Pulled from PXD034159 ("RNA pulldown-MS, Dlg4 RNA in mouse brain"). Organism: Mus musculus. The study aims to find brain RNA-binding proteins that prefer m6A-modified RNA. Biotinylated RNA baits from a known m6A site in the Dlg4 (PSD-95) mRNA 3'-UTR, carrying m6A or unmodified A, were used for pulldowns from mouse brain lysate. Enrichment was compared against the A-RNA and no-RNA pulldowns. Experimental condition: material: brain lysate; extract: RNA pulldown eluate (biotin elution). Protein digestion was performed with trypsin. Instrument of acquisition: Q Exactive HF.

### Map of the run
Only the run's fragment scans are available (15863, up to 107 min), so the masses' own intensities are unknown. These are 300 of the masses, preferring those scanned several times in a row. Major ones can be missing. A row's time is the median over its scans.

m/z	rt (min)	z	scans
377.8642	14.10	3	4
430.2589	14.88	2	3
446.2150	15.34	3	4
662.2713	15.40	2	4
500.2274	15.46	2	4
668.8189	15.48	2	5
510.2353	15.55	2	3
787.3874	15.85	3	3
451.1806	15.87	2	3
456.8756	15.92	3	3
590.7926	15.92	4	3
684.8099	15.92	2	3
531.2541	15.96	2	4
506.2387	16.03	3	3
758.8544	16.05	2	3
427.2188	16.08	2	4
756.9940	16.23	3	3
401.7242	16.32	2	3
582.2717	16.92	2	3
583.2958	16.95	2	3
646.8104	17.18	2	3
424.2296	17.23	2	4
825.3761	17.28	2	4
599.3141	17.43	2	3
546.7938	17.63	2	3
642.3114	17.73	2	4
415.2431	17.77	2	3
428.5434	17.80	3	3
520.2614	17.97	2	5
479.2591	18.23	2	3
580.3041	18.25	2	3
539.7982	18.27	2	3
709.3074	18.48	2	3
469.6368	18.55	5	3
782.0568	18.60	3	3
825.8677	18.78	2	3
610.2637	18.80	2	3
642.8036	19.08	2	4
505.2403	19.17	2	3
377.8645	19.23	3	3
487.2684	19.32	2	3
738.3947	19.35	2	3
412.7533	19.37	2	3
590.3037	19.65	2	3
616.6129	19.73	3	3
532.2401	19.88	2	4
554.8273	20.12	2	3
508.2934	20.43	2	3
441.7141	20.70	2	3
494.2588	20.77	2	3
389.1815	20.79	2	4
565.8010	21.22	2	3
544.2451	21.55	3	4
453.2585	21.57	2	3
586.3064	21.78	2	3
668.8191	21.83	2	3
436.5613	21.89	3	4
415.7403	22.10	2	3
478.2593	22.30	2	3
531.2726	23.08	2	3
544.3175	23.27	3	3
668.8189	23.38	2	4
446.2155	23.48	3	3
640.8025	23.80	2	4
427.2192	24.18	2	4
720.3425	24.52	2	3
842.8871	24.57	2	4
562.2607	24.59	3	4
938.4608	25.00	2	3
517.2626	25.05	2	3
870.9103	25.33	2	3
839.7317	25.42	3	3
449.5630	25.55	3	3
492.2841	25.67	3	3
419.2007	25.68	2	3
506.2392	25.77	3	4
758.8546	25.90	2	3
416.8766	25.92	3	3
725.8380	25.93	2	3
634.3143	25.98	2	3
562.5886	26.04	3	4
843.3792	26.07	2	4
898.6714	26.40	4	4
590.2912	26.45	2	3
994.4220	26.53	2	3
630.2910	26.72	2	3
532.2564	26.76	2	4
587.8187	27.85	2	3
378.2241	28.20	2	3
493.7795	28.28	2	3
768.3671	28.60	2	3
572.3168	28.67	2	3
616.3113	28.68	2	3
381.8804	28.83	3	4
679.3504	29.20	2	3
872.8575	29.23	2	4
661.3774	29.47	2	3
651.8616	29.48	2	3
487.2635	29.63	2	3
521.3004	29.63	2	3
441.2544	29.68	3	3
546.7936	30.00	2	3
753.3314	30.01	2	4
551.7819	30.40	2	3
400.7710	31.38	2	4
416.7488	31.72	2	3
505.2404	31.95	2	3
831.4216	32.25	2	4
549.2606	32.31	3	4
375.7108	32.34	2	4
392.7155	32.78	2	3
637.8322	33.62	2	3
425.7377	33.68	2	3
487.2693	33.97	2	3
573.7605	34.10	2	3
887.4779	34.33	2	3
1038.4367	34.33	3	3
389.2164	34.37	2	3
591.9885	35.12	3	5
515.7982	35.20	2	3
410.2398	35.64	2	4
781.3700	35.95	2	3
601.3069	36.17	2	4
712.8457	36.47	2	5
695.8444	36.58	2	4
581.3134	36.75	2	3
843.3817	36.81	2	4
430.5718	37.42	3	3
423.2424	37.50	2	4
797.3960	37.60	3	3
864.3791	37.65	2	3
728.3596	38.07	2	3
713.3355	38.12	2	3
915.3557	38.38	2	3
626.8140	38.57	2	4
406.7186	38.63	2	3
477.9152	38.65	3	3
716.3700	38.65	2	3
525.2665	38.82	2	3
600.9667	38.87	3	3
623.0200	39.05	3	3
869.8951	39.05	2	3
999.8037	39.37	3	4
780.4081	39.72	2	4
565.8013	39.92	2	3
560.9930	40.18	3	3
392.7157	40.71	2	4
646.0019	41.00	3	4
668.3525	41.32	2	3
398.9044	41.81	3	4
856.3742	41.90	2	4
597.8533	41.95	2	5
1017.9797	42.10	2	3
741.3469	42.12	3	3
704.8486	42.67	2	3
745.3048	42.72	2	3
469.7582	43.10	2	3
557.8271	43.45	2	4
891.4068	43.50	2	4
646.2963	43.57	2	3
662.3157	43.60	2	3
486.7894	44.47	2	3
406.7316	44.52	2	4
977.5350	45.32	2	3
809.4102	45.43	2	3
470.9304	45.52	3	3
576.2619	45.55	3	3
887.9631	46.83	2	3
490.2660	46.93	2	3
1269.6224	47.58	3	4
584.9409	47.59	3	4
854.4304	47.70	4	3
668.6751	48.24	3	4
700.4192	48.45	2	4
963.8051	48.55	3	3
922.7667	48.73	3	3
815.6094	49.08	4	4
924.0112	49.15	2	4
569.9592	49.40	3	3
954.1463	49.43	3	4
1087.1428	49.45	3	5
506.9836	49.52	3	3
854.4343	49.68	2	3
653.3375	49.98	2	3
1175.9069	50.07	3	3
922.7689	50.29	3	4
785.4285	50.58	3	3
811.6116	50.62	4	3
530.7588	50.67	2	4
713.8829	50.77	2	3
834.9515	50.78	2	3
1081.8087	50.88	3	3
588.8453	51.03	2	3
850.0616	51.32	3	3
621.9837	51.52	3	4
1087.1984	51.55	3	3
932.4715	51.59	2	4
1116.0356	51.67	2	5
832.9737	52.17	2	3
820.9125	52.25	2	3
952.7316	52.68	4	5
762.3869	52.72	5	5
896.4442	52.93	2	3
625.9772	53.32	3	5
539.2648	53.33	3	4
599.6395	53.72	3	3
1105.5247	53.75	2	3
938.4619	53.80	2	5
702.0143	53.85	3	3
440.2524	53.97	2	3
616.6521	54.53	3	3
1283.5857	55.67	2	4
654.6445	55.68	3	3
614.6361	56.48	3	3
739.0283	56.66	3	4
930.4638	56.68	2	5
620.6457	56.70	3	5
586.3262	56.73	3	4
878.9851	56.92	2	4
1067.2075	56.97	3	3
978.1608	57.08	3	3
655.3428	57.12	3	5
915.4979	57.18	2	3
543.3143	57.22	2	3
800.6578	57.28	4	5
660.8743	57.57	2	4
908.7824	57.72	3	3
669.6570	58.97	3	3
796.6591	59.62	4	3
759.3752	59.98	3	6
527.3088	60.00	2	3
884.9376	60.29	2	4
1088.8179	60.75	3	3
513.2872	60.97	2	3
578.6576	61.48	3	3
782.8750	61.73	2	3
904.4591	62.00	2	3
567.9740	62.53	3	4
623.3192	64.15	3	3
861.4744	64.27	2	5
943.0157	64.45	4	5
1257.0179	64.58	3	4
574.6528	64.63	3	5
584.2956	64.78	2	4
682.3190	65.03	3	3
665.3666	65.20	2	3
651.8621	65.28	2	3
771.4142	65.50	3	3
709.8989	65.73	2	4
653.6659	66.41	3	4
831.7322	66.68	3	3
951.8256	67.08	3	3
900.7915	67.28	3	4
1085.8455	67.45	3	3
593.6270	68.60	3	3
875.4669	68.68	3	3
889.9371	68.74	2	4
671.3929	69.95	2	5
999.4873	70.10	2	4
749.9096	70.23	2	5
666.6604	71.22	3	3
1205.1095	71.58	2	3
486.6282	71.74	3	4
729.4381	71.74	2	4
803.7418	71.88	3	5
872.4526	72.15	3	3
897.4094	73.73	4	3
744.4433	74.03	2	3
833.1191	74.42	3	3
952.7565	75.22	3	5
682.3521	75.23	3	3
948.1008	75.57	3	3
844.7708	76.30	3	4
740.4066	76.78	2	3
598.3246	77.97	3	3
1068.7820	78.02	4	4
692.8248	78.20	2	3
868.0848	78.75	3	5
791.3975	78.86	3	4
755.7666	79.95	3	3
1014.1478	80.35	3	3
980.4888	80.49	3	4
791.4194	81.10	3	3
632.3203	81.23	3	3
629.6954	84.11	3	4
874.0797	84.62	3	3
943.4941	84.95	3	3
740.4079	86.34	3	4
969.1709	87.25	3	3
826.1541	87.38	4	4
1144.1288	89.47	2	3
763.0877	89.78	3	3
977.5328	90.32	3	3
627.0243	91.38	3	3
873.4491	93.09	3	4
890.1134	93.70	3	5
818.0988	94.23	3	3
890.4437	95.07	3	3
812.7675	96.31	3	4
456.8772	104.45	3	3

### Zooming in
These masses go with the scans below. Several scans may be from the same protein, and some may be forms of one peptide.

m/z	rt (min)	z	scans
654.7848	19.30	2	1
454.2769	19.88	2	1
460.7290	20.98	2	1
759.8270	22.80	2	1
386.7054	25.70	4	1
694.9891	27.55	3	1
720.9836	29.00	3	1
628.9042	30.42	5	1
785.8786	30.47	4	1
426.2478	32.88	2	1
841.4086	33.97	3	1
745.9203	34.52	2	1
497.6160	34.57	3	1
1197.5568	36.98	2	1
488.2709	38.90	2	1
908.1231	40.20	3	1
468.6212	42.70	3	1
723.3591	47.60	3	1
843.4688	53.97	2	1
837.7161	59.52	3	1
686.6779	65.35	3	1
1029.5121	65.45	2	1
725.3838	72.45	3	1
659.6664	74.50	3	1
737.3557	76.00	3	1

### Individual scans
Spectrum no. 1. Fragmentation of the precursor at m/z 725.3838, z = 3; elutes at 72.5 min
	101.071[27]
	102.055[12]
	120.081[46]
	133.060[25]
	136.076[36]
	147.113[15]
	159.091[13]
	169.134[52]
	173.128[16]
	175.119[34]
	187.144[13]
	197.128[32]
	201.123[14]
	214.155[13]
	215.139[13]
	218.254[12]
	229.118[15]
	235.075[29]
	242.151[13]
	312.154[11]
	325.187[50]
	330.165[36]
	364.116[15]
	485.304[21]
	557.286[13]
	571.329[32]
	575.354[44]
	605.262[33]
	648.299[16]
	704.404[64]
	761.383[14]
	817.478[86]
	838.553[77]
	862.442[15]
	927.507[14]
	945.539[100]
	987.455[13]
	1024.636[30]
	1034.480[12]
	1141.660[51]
Proposed peptide: M(ox)SELQVTLDPVQLESSLLR 0.99
Source protein: Microtubule-actin cross-linking factor 1, isoforms 1/2/3/4 (Macf1, Q9QXZ0)
Peaks accounted for: y1 at 175.119; y5 at 575.354; y6 at 704.404; y7 at 817.478; y8 at 945.539; y10 at 1141.660; y10²⁺ at 571.329; b2 at 235.075; b3 at 364.116; b5 at 605.262; int PV-CO at 169.134; int VT-CO at 173.128; int TL-CO at 187.144; int PV at 197.128; int VT at 201.123; int LQ-CO at 214.155; int TL at 215.139; int LD at 229.118; int LQ at 242.151; int DPV at 312.154; int PVQ at 325.187; int SEL at 330.165; imm. Q at 101.071; imm. E at 102.055

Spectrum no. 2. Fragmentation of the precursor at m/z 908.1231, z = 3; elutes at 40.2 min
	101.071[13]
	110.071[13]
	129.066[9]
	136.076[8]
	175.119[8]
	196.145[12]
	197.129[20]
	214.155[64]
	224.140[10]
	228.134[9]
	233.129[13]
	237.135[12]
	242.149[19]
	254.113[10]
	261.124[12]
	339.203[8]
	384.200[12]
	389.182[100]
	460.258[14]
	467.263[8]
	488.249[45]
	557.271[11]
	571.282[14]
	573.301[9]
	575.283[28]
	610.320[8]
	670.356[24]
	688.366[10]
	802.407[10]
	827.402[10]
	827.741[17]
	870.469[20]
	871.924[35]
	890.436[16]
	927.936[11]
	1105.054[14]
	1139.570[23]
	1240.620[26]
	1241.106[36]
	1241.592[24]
Proposed peptide: QIPSSPLQQPASPNHPGDSPLPTEAR as its M+1 isotope 0.85; alternatively none of these 0.15
Source protein: Supervillin (Svil, Q8K4L3)
Peaks accounted for: y1 at 175.119; y5 at 573.301; y8 at 870.469; y11 at 1139.570; y17²⁺ at 871.924; y21²⁺ at 1105.054; y24²⁺ at 1240.620; b2 at 242.149; b3 at 339.203; b6 at 610.320; b2-H2O at 224.140; a1 at 101.071; a2 at 214.155; int PLQQ at 467.263; imm. H at 110.071

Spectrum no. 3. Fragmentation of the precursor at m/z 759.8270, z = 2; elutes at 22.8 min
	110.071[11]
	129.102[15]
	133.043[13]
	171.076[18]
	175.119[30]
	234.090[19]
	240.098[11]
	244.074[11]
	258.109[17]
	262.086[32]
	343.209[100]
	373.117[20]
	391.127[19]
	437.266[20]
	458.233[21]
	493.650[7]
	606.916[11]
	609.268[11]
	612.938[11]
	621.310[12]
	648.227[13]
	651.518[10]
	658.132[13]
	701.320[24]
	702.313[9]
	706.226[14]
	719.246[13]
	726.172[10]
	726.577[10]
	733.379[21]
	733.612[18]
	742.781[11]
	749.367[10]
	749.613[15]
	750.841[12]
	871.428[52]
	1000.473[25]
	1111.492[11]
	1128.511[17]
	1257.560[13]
Proposed peptide: C(cam)TEQELGGADDPAR 0.99
Source protein: Capping protein-inhibiting regulator of actin dynamics (Cracd, Q5PR69)
Peaks accounted for: y1 at 175.119; y3 at 343.209; y4 at 458.233; y7 at 701.320; y9 at 871.428; y10 at 1000.473; y11 at 1128.511; y12 at 1257.560; b2 at 262.086; b3 at 391.127; b5 at 648.227; y11-NH3 at 1111.492; b2-H2O at 244.074; b3-H2O at 373.117; a1 at 133.043; a2 at 234.090; int EQ-H2O at 240.098; int EQ at 258.109

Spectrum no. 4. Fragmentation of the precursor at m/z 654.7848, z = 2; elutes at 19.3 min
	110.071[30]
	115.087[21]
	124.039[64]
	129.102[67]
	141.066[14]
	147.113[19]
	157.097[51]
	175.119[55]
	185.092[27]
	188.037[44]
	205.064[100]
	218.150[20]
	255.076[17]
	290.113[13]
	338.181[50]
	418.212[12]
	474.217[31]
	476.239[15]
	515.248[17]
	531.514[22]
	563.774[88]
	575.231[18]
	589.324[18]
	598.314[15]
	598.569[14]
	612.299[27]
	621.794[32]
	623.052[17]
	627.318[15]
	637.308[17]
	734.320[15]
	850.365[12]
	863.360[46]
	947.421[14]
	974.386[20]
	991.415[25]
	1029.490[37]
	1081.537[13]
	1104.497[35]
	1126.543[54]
Proposed peptide: GM(ox)LQEEEEEAK 0.99
Source protein: Capping protein-inhibiting regulator of actin dynamics (Cracd, Q5PR69)
Peaks accounted for: y1 at 147.113; y2 at 218.150; y4 at 476.239; y6 at 734.320; y7 at 863.360; y8 at 991.415; y9 at 1104.497; b2 at 205.064; y1-H2O at 129.102; y8-NH3 at 974.386; b2-CH4SO at 141.066

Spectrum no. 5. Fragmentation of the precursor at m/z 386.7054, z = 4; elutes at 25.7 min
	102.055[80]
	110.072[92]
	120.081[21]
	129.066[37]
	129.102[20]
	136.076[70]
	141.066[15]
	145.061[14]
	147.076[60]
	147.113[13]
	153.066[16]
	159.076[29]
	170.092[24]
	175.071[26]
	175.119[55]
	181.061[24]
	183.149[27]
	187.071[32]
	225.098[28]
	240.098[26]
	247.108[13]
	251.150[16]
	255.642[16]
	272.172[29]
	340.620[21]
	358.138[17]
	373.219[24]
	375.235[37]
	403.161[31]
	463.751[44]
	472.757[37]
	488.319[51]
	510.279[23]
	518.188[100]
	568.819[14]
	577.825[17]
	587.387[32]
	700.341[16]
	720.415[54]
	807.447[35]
Proposed peptide: SSGGTPLHSPLHTPR 0.99
Source protein: Serine/threonine-protein kinase BRSK1 (Brsk1, Q5RJI5)
Peaks accounted for: y1 at 175.119; y2 at 272.172; y3 at 373.219; y4 at 510.279; y4²⁺ at 255.642; y6 at 720.415; y7 at 807.447; y8²⁺ at 472.757; y10²⁺ at 577.825; b2 at 175.071; y8-H2O²⁺ at 463.751; y10-H2O²⁺ at 568.819; a2 at 147.076; imm. H at 110.072

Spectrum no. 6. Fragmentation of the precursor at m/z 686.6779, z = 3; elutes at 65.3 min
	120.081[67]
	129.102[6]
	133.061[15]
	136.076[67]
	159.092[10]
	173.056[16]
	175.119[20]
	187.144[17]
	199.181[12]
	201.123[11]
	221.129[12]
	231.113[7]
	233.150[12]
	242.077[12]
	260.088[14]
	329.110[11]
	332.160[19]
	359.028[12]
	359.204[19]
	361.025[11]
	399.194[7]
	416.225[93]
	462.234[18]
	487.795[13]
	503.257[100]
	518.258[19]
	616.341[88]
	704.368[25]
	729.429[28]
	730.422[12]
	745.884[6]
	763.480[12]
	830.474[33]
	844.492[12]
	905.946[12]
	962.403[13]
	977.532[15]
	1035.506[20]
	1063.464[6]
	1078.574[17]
Proposed peptide: DGSSGGGIYSVTFTLISGPSR 0.99
Source protein: Serine/threonine-protein kinase BRSK1 (Brsk1, Q5RJI5)
Peaks accounted for: y1 at 175.119; y3 at 359.204; y4 at 416.225; y5 at 503.257; y6 at 616.341; y7 at 729.429; y8 at 830.474; b2 at 173.056; b3 at 260.088; y4-NH3 at 399.194; b3-H2O at 242.077; b4-H2O at 329.110; b12-H2O at 1063.464; int VT at 201.123; imm. F at 120.081; imm. Y at 136.076

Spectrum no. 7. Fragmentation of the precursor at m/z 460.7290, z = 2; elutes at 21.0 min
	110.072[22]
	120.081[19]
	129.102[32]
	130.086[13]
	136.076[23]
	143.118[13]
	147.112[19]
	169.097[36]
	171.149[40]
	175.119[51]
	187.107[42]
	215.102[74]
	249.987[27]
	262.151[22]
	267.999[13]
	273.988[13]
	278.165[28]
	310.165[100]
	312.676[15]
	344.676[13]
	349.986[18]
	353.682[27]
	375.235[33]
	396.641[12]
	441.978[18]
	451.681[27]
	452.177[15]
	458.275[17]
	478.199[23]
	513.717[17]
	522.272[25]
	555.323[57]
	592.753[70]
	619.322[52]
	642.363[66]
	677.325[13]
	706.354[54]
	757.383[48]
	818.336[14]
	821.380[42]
Proposed peptide: VDSPM(ox)LSR 0.99
Source protein: Serine/threonine-protein kinase BRSK1 (Brsk1, Q5RJI5)
Peaks accounted for: y1 at 175.119; y2 at 262.151; y3 at 375.235; y4 at 522.272; y5 at 619.322; y5²⁺ at 310.165; y6 at 706.354; y6²⁺ at 353.682; y7 at 821.380; b2 at 215.102; y4-CH4SO at 458.275; y5-CH4SO at 555.323; y5-CH4SO²⁺ at 278.165; y6-H2O²⁺ at 344.676; y7-CH4SO at 757.383; a2 at 187.107

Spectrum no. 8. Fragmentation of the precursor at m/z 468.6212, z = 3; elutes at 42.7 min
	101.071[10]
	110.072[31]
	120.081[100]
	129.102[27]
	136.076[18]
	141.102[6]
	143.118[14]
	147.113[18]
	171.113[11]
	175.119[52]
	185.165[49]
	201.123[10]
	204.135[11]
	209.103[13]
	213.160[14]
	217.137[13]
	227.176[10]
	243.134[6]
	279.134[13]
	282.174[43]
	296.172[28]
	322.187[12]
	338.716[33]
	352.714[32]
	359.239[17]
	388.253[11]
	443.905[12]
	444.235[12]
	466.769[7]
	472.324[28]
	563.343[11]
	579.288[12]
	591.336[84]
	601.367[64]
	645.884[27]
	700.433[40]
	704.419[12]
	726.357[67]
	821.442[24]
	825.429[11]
Proposed peptide: LSRPHLVELLAR 0.99
Source protein: Capping protein-inhibiting regulator of actin dynamics (Cracd, Q5PR69)
Peaks accounted for: y1 at 175.119; y3 at 359.239; y4 at 472.324; y5 at 601.367; y6 at 700.433; y11²⁺ at 645.884; b2 at 201.123; b5 at 591.336; b5²⁺ at 296.172; b6 at 704.419; b6²⁺ at 352.714; b8²⁺ at 466.769; a5 at 563.343; int LV-CO at 185.165; int LV at 213.160; int LL at 227.176; int EL at 243.134; imm. H at 110.072

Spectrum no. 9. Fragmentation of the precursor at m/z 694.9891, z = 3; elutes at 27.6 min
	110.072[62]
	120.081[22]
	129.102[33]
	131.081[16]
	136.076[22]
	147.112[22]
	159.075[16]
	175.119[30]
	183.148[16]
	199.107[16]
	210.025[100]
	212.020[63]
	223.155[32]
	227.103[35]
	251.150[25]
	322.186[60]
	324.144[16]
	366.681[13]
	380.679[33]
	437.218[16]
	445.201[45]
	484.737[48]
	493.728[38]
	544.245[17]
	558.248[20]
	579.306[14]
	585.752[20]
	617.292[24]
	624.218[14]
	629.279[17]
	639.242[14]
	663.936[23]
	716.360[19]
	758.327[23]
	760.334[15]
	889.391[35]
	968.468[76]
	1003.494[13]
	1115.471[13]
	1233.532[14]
Proposed peptide: HIWHGEEPEPLESHEEK 0.99
Source protein: Capping protein-inhibiting regulator of actin dynamics (Cracd, Q5PR69)
Peaks accounted for: y1 at 147.112; y5 at 629.279; y6 at 758.327; y8 at 968.468; y8²⁺ at 484.737; b2 at 251.150; b6²⁺ at 380.679; b7 at 889.391; b7²⁺ at 445.201; b8²⁺ at 493.728; b9²⁺ at 558.248; y1-H2O at 129.102; a2 at 223.155; int EP-CO at 199.107; int EP at 227.103; int WH at 324.144; imm. H at 110.072

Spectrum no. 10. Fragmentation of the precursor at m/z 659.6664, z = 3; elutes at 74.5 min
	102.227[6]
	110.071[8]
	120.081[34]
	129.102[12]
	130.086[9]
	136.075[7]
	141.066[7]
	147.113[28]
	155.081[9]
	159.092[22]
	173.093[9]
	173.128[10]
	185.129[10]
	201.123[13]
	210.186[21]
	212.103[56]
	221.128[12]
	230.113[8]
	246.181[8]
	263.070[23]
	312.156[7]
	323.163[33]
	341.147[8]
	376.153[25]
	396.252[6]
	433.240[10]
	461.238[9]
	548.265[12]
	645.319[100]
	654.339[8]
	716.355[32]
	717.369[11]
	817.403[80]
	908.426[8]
Proposed peptide: GTALESLIM(ox)DITAPDSQAK 0.90
Source protein: Microtubule-actin cross-linking factor 1, isoforms 1/2/3/4 (Macf1, Q9QXZ0)
Peaks accounted for: y1 at 147.113; y4 at 433.240; y5 at 548.265; y6 at 645.319; y6²⁺ at 323.163; y7 at 716.355; y8 at 817.403; b3 at 230.113; y1-H2O at 129.102; y1-NH3 at 130.086; y2-NH3 at 201.123; b2-H2O at 141.066; b3-H2O at 212.103; b7-H2O at 654.339; int TA-H2O at 155.081; int TA at 173.093; int AL at 185.129; int M(ox)D at 263.070; int IM(ox)D at 376.153; int SLIM(ox) at 461.238

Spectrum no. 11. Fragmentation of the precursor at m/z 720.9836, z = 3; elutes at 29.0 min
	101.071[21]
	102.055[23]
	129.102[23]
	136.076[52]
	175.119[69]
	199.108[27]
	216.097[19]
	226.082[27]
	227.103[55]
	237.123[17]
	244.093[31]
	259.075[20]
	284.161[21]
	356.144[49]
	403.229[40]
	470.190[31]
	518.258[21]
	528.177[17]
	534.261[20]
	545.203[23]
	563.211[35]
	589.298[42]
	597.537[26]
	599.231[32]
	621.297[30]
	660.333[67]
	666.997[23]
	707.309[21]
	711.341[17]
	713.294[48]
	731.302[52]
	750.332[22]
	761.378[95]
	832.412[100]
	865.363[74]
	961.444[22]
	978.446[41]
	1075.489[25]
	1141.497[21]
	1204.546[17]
Proposed peptide: QM(ox)EGTPAPEENEATAADIDR 0.99
Source protein: Capping protein-inhibiting regulator of actin dynamics (Cracd, Q5PR69)
Peaks accounted for: y1 at 175.119; y3 at 403.229; y4 at 518.258; y5 at 589.298; y6 at 660.333; y7 at 761.378; y8 at 832.412; y9 at 961.444; y10 at 1075.489; y11 at 1204.546; b5 at 563.211; b7 at 731.302; y13-NH3²⁺ at 707.309; b2-NH3 at 259.075; b5-H2O at 545.203; b7-H2O at 713.294; a1 at 101.071; int TP at 199.108; int EN-CO at 216.097; int EN-H2O at 226.082; int PE at 227.103; int EN at 244.093; int PEE at 356.144; int PEEN at 470.190; int PEENE at 599.231; imm. E at 102.055
Probable co-eluting peptide: LSTYLDESGSQSR (2+, m/z 721.84): y5 at 534.261; y6 at 621.297; y7 at 750.332; y8 at 865.363; y9 at 978.446

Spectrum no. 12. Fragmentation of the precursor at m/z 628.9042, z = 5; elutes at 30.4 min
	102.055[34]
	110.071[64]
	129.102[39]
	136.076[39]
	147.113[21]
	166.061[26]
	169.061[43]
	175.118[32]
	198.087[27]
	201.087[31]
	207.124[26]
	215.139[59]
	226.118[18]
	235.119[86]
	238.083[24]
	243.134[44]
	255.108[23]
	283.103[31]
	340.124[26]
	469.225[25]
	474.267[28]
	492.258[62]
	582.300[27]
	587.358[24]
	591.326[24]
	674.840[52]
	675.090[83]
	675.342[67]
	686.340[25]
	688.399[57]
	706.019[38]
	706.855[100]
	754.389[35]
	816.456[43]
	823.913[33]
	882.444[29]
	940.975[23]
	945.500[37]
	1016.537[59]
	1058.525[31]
Proposed peptide: EGGGGSPAYHLPHPHPHPPQHAQYVGPYR 0.90
Source protein: Serine/threonine-protein kinase BRSK1 (Brsk1, Q5RJI5)
Peaks accounted for: y1 at 175.118; y4 at 492.258; y5 at 591.326; y6 at 754.389; y7 at 882.444; y12²⁺ at 706.855; y14²⁺ at 823.913; y16²⁺ at 940.975; b2-H2O at 169.061; b4-H2O at 283.103; b5-H2O at 340.124; a1 at 102.055; int PAYHL at 582.300; imm. H at 110.071; imm. Y at 136.076
Probable co-eluting peptide: ELAEQTLNNVK (2+, m/z 629.84): y1 at 147.113; b2 at 243.134; y4 at 474.267; y6 at 688.399; y7 at 816.456; y8 at 945.500; y9 at 1016.537

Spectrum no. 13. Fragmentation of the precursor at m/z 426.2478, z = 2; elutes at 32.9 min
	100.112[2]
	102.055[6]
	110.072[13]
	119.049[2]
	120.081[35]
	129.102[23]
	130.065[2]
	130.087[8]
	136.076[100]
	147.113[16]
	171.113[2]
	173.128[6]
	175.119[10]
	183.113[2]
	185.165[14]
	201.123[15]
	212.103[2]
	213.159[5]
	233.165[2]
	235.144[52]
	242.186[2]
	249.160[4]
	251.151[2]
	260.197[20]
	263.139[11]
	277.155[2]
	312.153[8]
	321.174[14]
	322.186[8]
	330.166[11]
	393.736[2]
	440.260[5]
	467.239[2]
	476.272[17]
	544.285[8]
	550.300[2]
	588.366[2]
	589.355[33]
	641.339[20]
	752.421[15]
Proposed peptide: VYISELK 0.99
Source protein: Microtubule-actin cross-linking factor 1, isoforms 1/2/3/4 (Macf1, Q9QXZ0)
Peaks accounted for: y1 at 147.113; y2 at 260.197; y4 at 476.272; y5 at 589.355; y6 at 752.421; b2 at 263.139; y1-H2O at 129.102; y1-NH3 at 130.087; y2-H2O at 242.186; a2 at 235.144; int IS-CO at 173.128; int IS-H2O at 183.113; int IS at 201.123; int YI-CO at 249.160; int YI at 277.155; int ISE-H2O at 312.153; int ISE at 330.166; imm. E at 102.055; imm. Y at 136.076

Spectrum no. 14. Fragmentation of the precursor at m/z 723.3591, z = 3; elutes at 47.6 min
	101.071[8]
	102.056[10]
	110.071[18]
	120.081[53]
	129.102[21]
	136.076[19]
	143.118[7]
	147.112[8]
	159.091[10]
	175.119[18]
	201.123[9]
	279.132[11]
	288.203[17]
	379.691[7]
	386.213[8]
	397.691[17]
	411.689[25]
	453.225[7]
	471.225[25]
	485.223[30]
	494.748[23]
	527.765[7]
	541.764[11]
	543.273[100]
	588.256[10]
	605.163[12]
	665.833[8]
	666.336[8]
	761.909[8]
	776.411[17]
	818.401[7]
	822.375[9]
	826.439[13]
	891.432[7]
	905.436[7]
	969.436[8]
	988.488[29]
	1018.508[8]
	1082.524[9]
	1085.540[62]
Proposed peptide: GVFHM(ox)PHFIPPDC(cam)QSLLR as its M+1 isotope 0.99
Source protein: Serine/threonine-protein kinase BRSK1 (Brsk1, Q5RJI5) (or a close relative)
Peaks accounted for: y1 at 175.119; y2 at 288.203; y6 at 776.411; y7 at 891.432; y8 at 988.488; y8²⁺ at 494.748; y9 at 1085.540; y9²⁺ at 543.273; b5 at 588.256; b7 at 822.375; b7²⁺ at 411.689; b8 at 969.436; b8²⁺ at 485.223; b9 at 1082.524; b9²⁺ at 541.764; b8-CH4SO at 905.436; a2 at 129.102; int SL at 201.123; imm. Q at 101.071; imm. H at 110.071; imm. F at 120.081

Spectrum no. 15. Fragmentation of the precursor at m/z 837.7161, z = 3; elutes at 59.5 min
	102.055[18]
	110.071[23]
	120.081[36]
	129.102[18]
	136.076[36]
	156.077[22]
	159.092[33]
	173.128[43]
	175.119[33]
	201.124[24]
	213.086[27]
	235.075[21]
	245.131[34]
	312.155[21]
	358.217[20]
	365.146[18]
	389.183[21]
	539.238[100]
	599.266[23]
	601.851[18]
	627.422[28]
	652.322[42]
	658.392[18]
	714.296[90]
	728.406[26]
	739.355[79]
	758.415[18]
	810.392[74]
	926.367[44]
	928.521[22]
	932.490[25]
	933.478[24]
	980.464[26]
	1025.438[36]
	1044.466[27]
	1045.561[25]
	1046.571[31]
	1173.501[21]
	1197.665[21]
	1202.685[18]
Proposed peptide: SLPSN(deam)GELDPDVLESM(ox)ASLGC(cam)FR 0.75; alternatively none of these 0.25
Source protein: Serine/threonine-protein kinase BRSK1 (Brsk1, Q5RJI5), if the peptide is right
Peaks accounted for: y1 at 175.119; y4 at 539.238; y5 at 652.322; y6 at 739.355; y7 at 810.392; y9 at 1044.466; y10 at 1173.501; b2 at 201.124; y9-CH4SO at 980.464; a2 at 173.128; int PDV at 312.155; int PSN(deam)GEL at 599.266; imm. E at 102.055; imm. F at 120.081

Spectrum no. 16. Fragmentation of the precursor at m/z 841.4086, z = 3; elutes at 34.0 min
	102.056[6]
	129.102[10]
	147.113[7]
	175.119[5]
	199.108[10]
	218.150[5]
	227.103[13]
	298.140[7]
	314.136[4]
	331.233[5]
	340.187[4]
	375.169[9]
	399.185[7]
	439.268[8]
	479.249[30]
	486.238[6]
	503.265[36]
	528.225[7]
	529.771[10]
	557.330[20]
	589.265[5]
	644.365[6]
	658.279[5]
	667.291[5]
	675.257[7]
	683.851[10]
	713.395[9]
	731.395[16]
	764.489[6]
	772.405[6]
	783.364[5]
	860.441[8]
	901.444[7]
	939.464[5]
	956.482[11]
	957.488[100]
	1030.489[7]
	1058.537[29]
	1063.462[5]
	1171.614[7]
Proposed peptide: KM(ox)QVPTAEEM(ox)SSLTPESSPELAK 0.99
Source protein: Serine/threonine-protein kinase BRSK1 (Brsk1, Q5RJI5)
Peaks accounted for: y1 at 147.113; y2 at 218.150; y3 at 331.233; y5 at 557.330; y6 at 644.365; y7 at 731.395; y8 at 860.441; y9 at 957.488; y9²⁺ at 479.249; y10 at 1058.537; y10²⁺ at 529.771; y11 at 1171.614; b4 at 503.265; b7 at 772.405; b8 at 901.444; b9 at 1030.489; b10²⁺ at 589.265; b14²⁺ at 783.364; y1-H2O at 129.102; b4-CH4SO at 439.268; b4-NH3 at 486.238; b12-H2O²⁺ at 667.291; int PT at 199.108; int PE at 227.103; int PES at 314.136; int PEL at 340.187; int M(ox)QV at 375.169; int PTAE at 399.185; imm. E at 102.056

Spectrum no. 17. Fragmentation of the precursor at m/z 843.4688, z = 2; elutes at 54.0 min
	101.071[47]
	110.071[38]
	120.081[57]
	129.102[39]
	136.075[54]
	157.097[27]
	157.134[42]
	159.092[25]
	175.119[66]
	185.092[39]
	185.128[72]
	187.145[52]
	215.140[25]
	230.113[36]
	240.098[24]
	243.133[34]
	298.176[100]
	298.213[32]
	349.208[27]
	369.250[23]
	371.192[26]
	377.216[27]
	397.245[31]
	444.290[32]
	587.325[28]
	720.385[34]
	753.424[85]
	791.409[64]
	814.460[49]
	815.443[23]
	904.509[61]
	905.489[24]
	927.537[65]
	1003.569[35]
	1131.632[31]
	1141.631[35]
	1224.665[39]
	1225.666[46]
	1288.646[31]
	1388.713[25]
Proposed peptide: AILEQQVLAEELTTK 0.99
Source protein: Microtubule-actin cross-linking factor 1, isoforms 1/2/3/4 (Macf1, Q9QXZ0)
Peaks accounted for: y3 at 349.208; y6 at 720.385; y7 at 791.409; y8 at 904.509; y9 at 1003.569; y10 at 1131.632; y12 at 1388.713; b2 at 185.128; b3 at 298.213; b11 at 1224.665; y1-H2O at 129.102; y4-H2O at 444.290; a2 at 157.134; int LEQ at 371.192; imm. Q at 101.071; b11 13C at 1225.666

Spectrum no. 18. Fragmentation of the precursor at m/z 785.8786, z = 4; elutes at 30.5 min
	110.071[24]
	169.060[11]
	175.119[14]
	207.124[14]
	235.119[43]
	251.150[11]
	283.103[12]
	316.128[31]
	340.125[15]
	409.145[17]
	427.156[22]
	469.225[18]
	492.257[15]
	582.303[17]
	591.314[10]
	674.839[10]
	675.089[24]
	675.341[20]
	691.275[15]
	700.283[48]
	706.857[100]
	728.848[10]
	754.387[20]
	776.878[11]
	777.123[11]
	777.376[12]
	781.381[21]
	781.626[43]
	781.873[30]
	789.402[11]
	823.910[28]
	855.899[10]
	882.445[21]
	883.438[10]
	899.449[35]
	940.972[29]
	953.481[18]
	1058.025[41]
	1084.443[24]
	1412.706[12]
The same neutral mass as scan 12, at another charge and at about the same time. The peaks in common include scan 12's y1, y4, y6, y7, y12²⁺, y14²⁺ and y16²⁺.
Proposed peptide: EGGGGSPAYHLPHPHPHPPQHAQYVGPYR 0.90
Source protein: Serine/threonine-protein kinase BRSK1 (Brsk1, Q5RJI5)
Peaks accounted for: y1 at 175.119; y4 at 492.257; y6 at 754.387; y7 at 882.445; y8 at 953.481; y12 at 1412.706; y12²⁺ at 706.857; y14²⁺ at 823.910; y16²⁺ at 940.972; y18²⁺ at 1058.025; y23³⁺ at 899.449; b2-H2O at 169.060; b4-H2O at 283.103; b5-H2O at 340.125; b6-H2O at 427.156; b17-H2O²⁺ at 855.899; prec-H2O⁴⁺ at 781.381; prec-NH3⁴⁺ at 781.626; int PH-CO at 207.124; int PH at 235.119; int HL at 251.150; int PAYHL at 582.303; imm. H at 110.071; prec-NH3⁴⁺ 13C at 781.873

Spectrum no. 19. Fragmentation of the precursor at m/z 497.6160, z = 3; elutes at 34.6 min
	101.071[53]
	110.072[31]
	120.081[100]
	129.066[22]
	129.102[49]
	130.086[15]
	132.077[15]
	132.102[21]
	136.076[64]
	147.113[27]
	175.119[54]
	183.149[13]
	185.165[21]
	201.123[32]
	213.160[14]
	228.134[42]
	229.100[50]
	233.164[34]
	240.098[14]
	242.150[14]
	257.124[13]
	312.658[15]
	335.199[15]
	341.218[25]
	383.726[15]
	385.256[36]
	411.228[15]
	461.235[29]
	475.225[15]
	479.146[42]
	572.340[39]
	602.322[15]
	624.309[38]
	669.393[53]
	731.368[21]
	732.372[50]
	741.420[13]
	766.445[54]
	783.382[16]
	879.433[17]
Proposed peptide: INLQQQPPPLQSK 0.99
Source protein: TOX high mobility group box family member 4 (Tox4, Q8BU11)
Peaks accounted for: y1 at 147.113; y5 at 572.340; y6 at 669.393; y6²⁺ at 335.199; y7 at 766.445; y7²⁺ at 383.726; b2 at 228.134; b3 at 341.218; y1-H2O at 129.102; y1-NH3 at 130.086; imm. Q at 101.071

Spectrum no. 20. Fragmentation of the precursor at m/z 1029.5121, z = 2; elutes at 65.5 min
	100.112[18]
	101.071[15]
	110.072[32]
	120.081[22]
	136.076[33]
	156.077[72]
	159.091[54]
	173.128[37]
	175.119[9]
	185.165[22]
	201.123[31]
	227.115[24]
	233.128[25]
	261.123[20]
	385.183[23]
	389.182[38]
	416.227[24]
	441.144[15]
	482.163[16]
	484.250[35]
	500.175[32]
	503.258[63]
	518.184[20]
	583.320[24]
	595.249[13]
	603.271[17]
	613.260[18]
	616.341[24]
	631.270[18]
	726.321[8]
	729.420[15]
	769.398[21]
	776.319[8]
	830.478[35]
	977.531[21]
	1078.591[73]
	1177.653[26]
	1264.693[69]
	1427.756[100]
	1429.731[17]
The same neutral mass as scan 6, at another charge and at about the same time. Shared peaks include that scan's y1, y4, y5, y6, y7 and y8.
Proposed peptide: DGSSGGGIYSVTFTLISGPSR 0.99
Source protein: Serine/threonine-protein kinase BRSK1 (Brsk1, Q5RJI5)
Peaks accounted for: y1 at 175.119; y4 at 416.227; y5 at 503.258; y6 at 616.341; y7 at 729.420; y8 at 830.478; y9 at 977.531; y10 at 1078.591; y11 at 1177.653; y12 at 1264.693; y13 at 1427.756; b7 at 518.184; b8 at 631.270; b7-H2O at 500.175; b8-H2O at 613.260; b9-H2O at 776.319; a8 at 603.271; int VT-CO at 173.128; int VT at 201.123; imm. F at 120.081; imm. Y at 136.076

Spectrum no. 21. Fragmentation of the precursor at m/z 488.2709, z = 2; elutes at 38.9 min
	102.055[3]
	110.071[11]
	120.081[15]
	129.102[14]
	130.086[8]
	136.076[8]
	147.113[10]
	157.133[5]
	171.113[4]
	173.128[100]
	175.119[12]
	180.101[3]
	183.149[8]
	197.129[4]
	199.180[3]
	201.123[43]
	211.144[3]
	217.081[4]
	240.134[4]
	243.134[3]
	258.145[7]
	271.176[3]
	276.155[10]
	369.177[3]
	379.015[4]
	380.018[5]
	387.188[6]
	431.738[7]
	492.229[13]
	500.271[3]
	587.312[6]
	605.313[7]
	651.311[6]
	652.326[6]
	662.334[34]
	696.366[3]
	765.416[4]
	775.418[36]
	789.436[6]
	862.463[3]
Proposed peptide: SLLGLSEEK 0.99
Source protein: Capping protein-inhibiting regulator of actin dynamics (Cracd, Q5PR69)
Peaks accounted for: y1 at 147.113; y2 at 276.155; y4 at 492.229; y5 at 605.313; y6 at 662.334; y7 at 775.418; b2 at 201.123; y1-H2O at 129.102; y1-NH3 at 130.086; y2-H2O at 258.145; y3-H2O at 387.188; a2 at 173.128; int LG at 171.113; int SE at 217.081; imm. E at 102.055

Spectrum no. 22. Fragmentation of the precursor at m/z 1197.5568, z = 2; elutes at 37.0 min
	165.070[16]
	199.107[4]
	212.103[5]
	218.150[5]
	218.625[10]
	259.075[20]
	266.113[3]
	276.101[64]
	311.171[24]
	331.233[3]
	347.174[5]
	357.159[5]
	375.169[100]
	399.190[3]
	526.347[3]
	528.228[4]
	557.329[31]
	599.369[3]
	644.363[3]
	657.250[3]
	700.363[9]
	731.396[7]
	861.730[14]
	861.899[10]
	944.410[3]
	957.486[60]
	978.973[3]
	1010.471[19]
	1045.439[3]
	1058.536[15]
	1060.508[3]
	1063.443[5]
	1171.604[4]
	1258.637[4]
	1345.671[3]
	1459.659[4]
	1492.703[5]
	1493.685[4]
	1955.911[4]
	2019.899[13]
Relative to scan 16, this peptide measures about 128.10 Da lighter. Recurring here: that scan's y2, y3, y5, y6, y7, y9, y10 and y11. Shifted by that mass: that scan's b4 to 375.169 (b3 here).
Proposed peptide: M(ox)QVPTAEEM(ox)SSLTPESSPELAK 0.99
Source protein: Serine/threonine-protein kinase BRSK1 (Brsk1, Q5RJI5)
Peaks accounted for: y2 at 218.150; y3 at 331.233; y5 at 557.329; y6 at 644.363; y7 at 731.396; y9 at 957.486; y10 at 1058.536; y11 at 1171.604; y12 at 1258.637; y13 at 1345.671; y14 at 1492.703; y19²⁺ at 1010.471; b2 at 276.101; b3 at 375.169; b2-CH4SO at 212.103; b2-NH3 at 259.075; b3-CH4SO at 311.171; b3-H2O at 357.159; a3 at 347.174; int PT at 199.107; int PTAE at 399.190; int PTAEE at 528.228

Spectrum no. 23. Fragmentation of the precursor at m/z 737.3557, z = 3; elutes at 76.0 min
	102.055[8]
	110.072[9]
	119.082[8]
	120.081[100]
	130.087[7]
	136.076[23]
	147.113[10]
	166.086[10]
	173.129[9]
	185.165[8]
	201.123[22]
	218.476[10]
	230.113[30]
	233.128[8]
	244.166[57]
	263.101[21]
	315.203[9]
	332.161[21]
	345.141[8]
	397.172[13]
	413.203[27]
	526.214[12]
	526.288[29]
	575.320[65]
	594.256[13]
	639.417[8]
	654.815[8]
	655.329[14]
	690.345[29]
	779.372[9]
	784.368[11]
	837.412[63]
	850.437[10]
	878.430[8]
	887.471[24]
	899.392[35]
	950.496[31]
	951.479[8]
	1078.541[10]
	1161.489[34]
Proposed peptide: SPVELEEDFDVIFDPYAPK 0.98
Source protein: Supervillin (Svil, Q8K4L3)
Peaks accounted for: y1 at 147.113; y2 at 244.166; y3 at 315.203; y5 at 575.320; y6 at 690.345; y7 at 837.412; y8 at 950.496; b4 at 413.203; b5 at 526.288; b6 at 655.329; b7 at 784.368; b8 at 899.392; b10 at 1161.489; y1-NH3 at 130.087; int DF at 263.101; int PYA at 332.161; imm. E at 102.055; imm. F at 120.081; imm. Y at 136.076

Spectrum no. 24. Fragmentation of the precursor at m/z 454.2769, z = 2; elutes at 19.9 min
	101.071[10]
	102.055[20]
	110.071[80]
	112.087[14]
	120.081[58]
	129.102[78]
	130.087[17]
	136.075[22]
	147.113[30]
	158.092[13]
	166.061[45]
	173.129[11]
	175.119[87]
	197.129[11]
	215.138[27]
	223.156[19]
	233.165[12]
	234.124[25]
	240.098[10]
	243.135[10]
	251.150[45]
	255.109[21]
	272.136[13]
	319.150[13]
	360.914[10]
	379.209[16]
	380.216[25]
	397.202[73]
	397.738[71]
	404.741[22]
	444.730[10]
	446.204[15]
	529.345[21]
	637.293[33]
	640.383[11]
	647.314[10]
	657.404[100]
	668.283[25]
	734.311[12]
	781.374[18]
Proposed peptide: IHQQIIR 0.99
Source protein: Microtubule-actin cross-linking factor 1, isoforms 1/2/3/4 (Macf1, Q9QXZ0)
Peaks accounted for: y1 at 175.119; y4 at 529.345; y5 at 657.404; y6²⁺ at 397.738; b2 at 251.150; b3 at 379.209; y1-NH3 at 158.092; y5-NH3 at 640.383; a2 at 223.156; imm. Q at 101.071; imm. H at 110.071; imm. R-NH3 at 112.087

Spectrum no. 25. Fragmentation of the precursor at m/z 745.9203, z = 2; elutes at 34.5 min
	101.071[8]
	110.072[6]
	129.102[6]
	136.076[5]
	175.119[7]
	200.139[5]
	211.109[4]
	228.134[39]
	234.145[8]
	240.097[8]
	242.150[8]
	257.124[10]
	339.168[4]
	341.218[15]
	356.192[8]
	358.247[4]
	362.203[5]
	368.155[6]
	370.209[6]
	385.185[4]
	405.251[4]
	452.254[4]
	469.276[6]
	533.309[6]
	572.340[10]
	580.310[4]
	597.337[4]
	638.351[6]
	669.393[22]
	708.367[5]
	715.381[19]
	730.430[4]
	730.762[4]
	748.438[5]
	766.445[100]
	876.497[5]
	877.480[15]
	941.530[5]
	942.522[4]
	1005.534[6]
The same neutral mass as scan 19, at another charge and at about the same time. Shared peaks include that scan's b2, b3, y5, y6 and y7.
Proposed peptide: INLQQQPPPLQSK 0.99
Source protein: TOX high mobility group box family member 4 (Tox4, Q8BU11)
Peaks accounted for: y2 at 234.145; y3 at 362.203; y5 at 572.340; y6 at 669.393; y7 at 766.445; b2 at 228.134; b3 at 341.218; b4 at 469.276; b5 at 597.337; y1-H2O at 129.102; y7-H2O at 748.438; y8-H2O at 876.497; y8-NH3 at 877.480; y9-NH3 at 1005.534; b2-NH3 at 211.109; b4-NH3 at 452.254; b5-NH3 at 580.310; b6-NH3 at 708.367; a2 at 200.139; int LQ at 242.150; int QQ at 257.124; int NLQ at 356.192; int LQQ at 370.209; int QQQ at 385.185; int PPPL at 405.251; int PPPLQ at 533.309; imm. Q at 101.071

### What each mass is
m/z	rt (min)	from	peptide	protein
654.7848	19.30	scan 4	GM(ox)LQEEEEEAK	Cracd
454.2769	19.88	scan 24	IHQQIIR	Macf1
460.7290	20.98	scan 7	VDSPM(ox)LSR	Brsk1
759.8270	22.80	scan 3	C(cam)TEQELGGADDPAR	Cracd
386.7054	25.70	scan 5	SSGGTPLHSPLHTPR	Brsk1
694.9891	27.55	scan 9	HIWHGEEPEPLESHEEK	Cracd
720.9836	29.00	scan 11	QM(ox)EGTPAPEENEATAADIDR	Cracd
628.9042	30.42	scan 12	EGGGGSPAYHLPHPHPHPPQHAQYVGPYR	Brsk1
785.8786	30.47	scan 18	EGGGGSPAYHLPHPHPHPPQHAQYVGPYR	Brsk1
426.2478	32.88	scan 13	VYISELK	Macf1
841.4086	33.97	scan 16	KM(ox)QVPTAEEM(ox)SSLTPESSPELAK	Brsk1
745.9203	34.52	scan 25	INLQQQPPPLQSK	Tox4
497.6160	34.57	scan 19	INLQQQPPPLQSK	Tox4
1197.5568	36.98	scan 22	M(ox)QVPTAEEM(ox)SSLTPESSPELAK	Brsk1
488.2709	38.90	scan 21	SLLGLSEEK	Cracd
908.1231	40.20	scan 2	QIPSSPLQQPASPNHPGDSPLPTEAR as its M+1 isotope	Svil
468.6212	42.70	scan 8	LSRPHLVELLAR	Cracd
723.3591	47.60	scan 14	GVFHM(ox)PHFIPPDC(cam)QSLLR as its M+1 isotope	Brsk1 (or a close relative)
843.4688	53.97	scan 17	AILEQQVLAEELTTK	Macf1
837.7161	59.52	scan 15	SLPSN(deam)GELDPDVLESM(ox)ASLGC(cam)FR (uncertain)	Brsk1, if the peptide is right
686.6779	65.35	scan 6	DGSSGGGIYSVTFTLISGPSR	Brsk1
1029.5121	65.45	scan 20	DGSSGGGIYSVTFTLISGPSR	Brsk1
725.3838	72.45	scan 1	M(ox)SELQVTLDPVQLESSLLR	Macf1
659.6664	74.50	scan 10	GTALESLIM(ox)DITAPDSQAK	Macf1
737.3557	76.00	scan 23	SPVELEEDFDVIFDPYAPK	Svil

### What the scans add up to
- Scans 1, 10, 13, 17 and 24: 5 peptides of Microtubule-actin cross-linking factor 1, isoforms 1/2/3/4 (Macf1, Q9QXZ0). These scans cover residues 1048-1054, 1463-1477, 4352-4370, 4890-4908 and 5448-5454 of its 7354 residues.
- Scans 2 and 23: 2 peptides of Supervillin (Svil, Q8K4L3). These scans cover residues 230-255 and 1278-1296 of its 2170 residues.
- Scans 3, 4, 8, 9, 11 and 21: 6 peptides of Capping protein-inhibiting regulator of actin dynamics (Cracd, Q5PR69). These scans cover residues 205-221, 316-329, 462-472, 578-597, 699-707 and 1042-1053 of its 1291 residues.
- Scans 5, 6, 7, 12, 14, 16, 18, 20 and 22: 7 peptides of Serine/threonine-protein kinase BRSK1 (Brsk1, Q5RJI5). These scans cover residues 7-35, 246-263, 382-389, 511-525, 570-592 and 680-700 of its 778 residues. 1 of the peptides could also come from a close relative. Scan 15 may belong here too.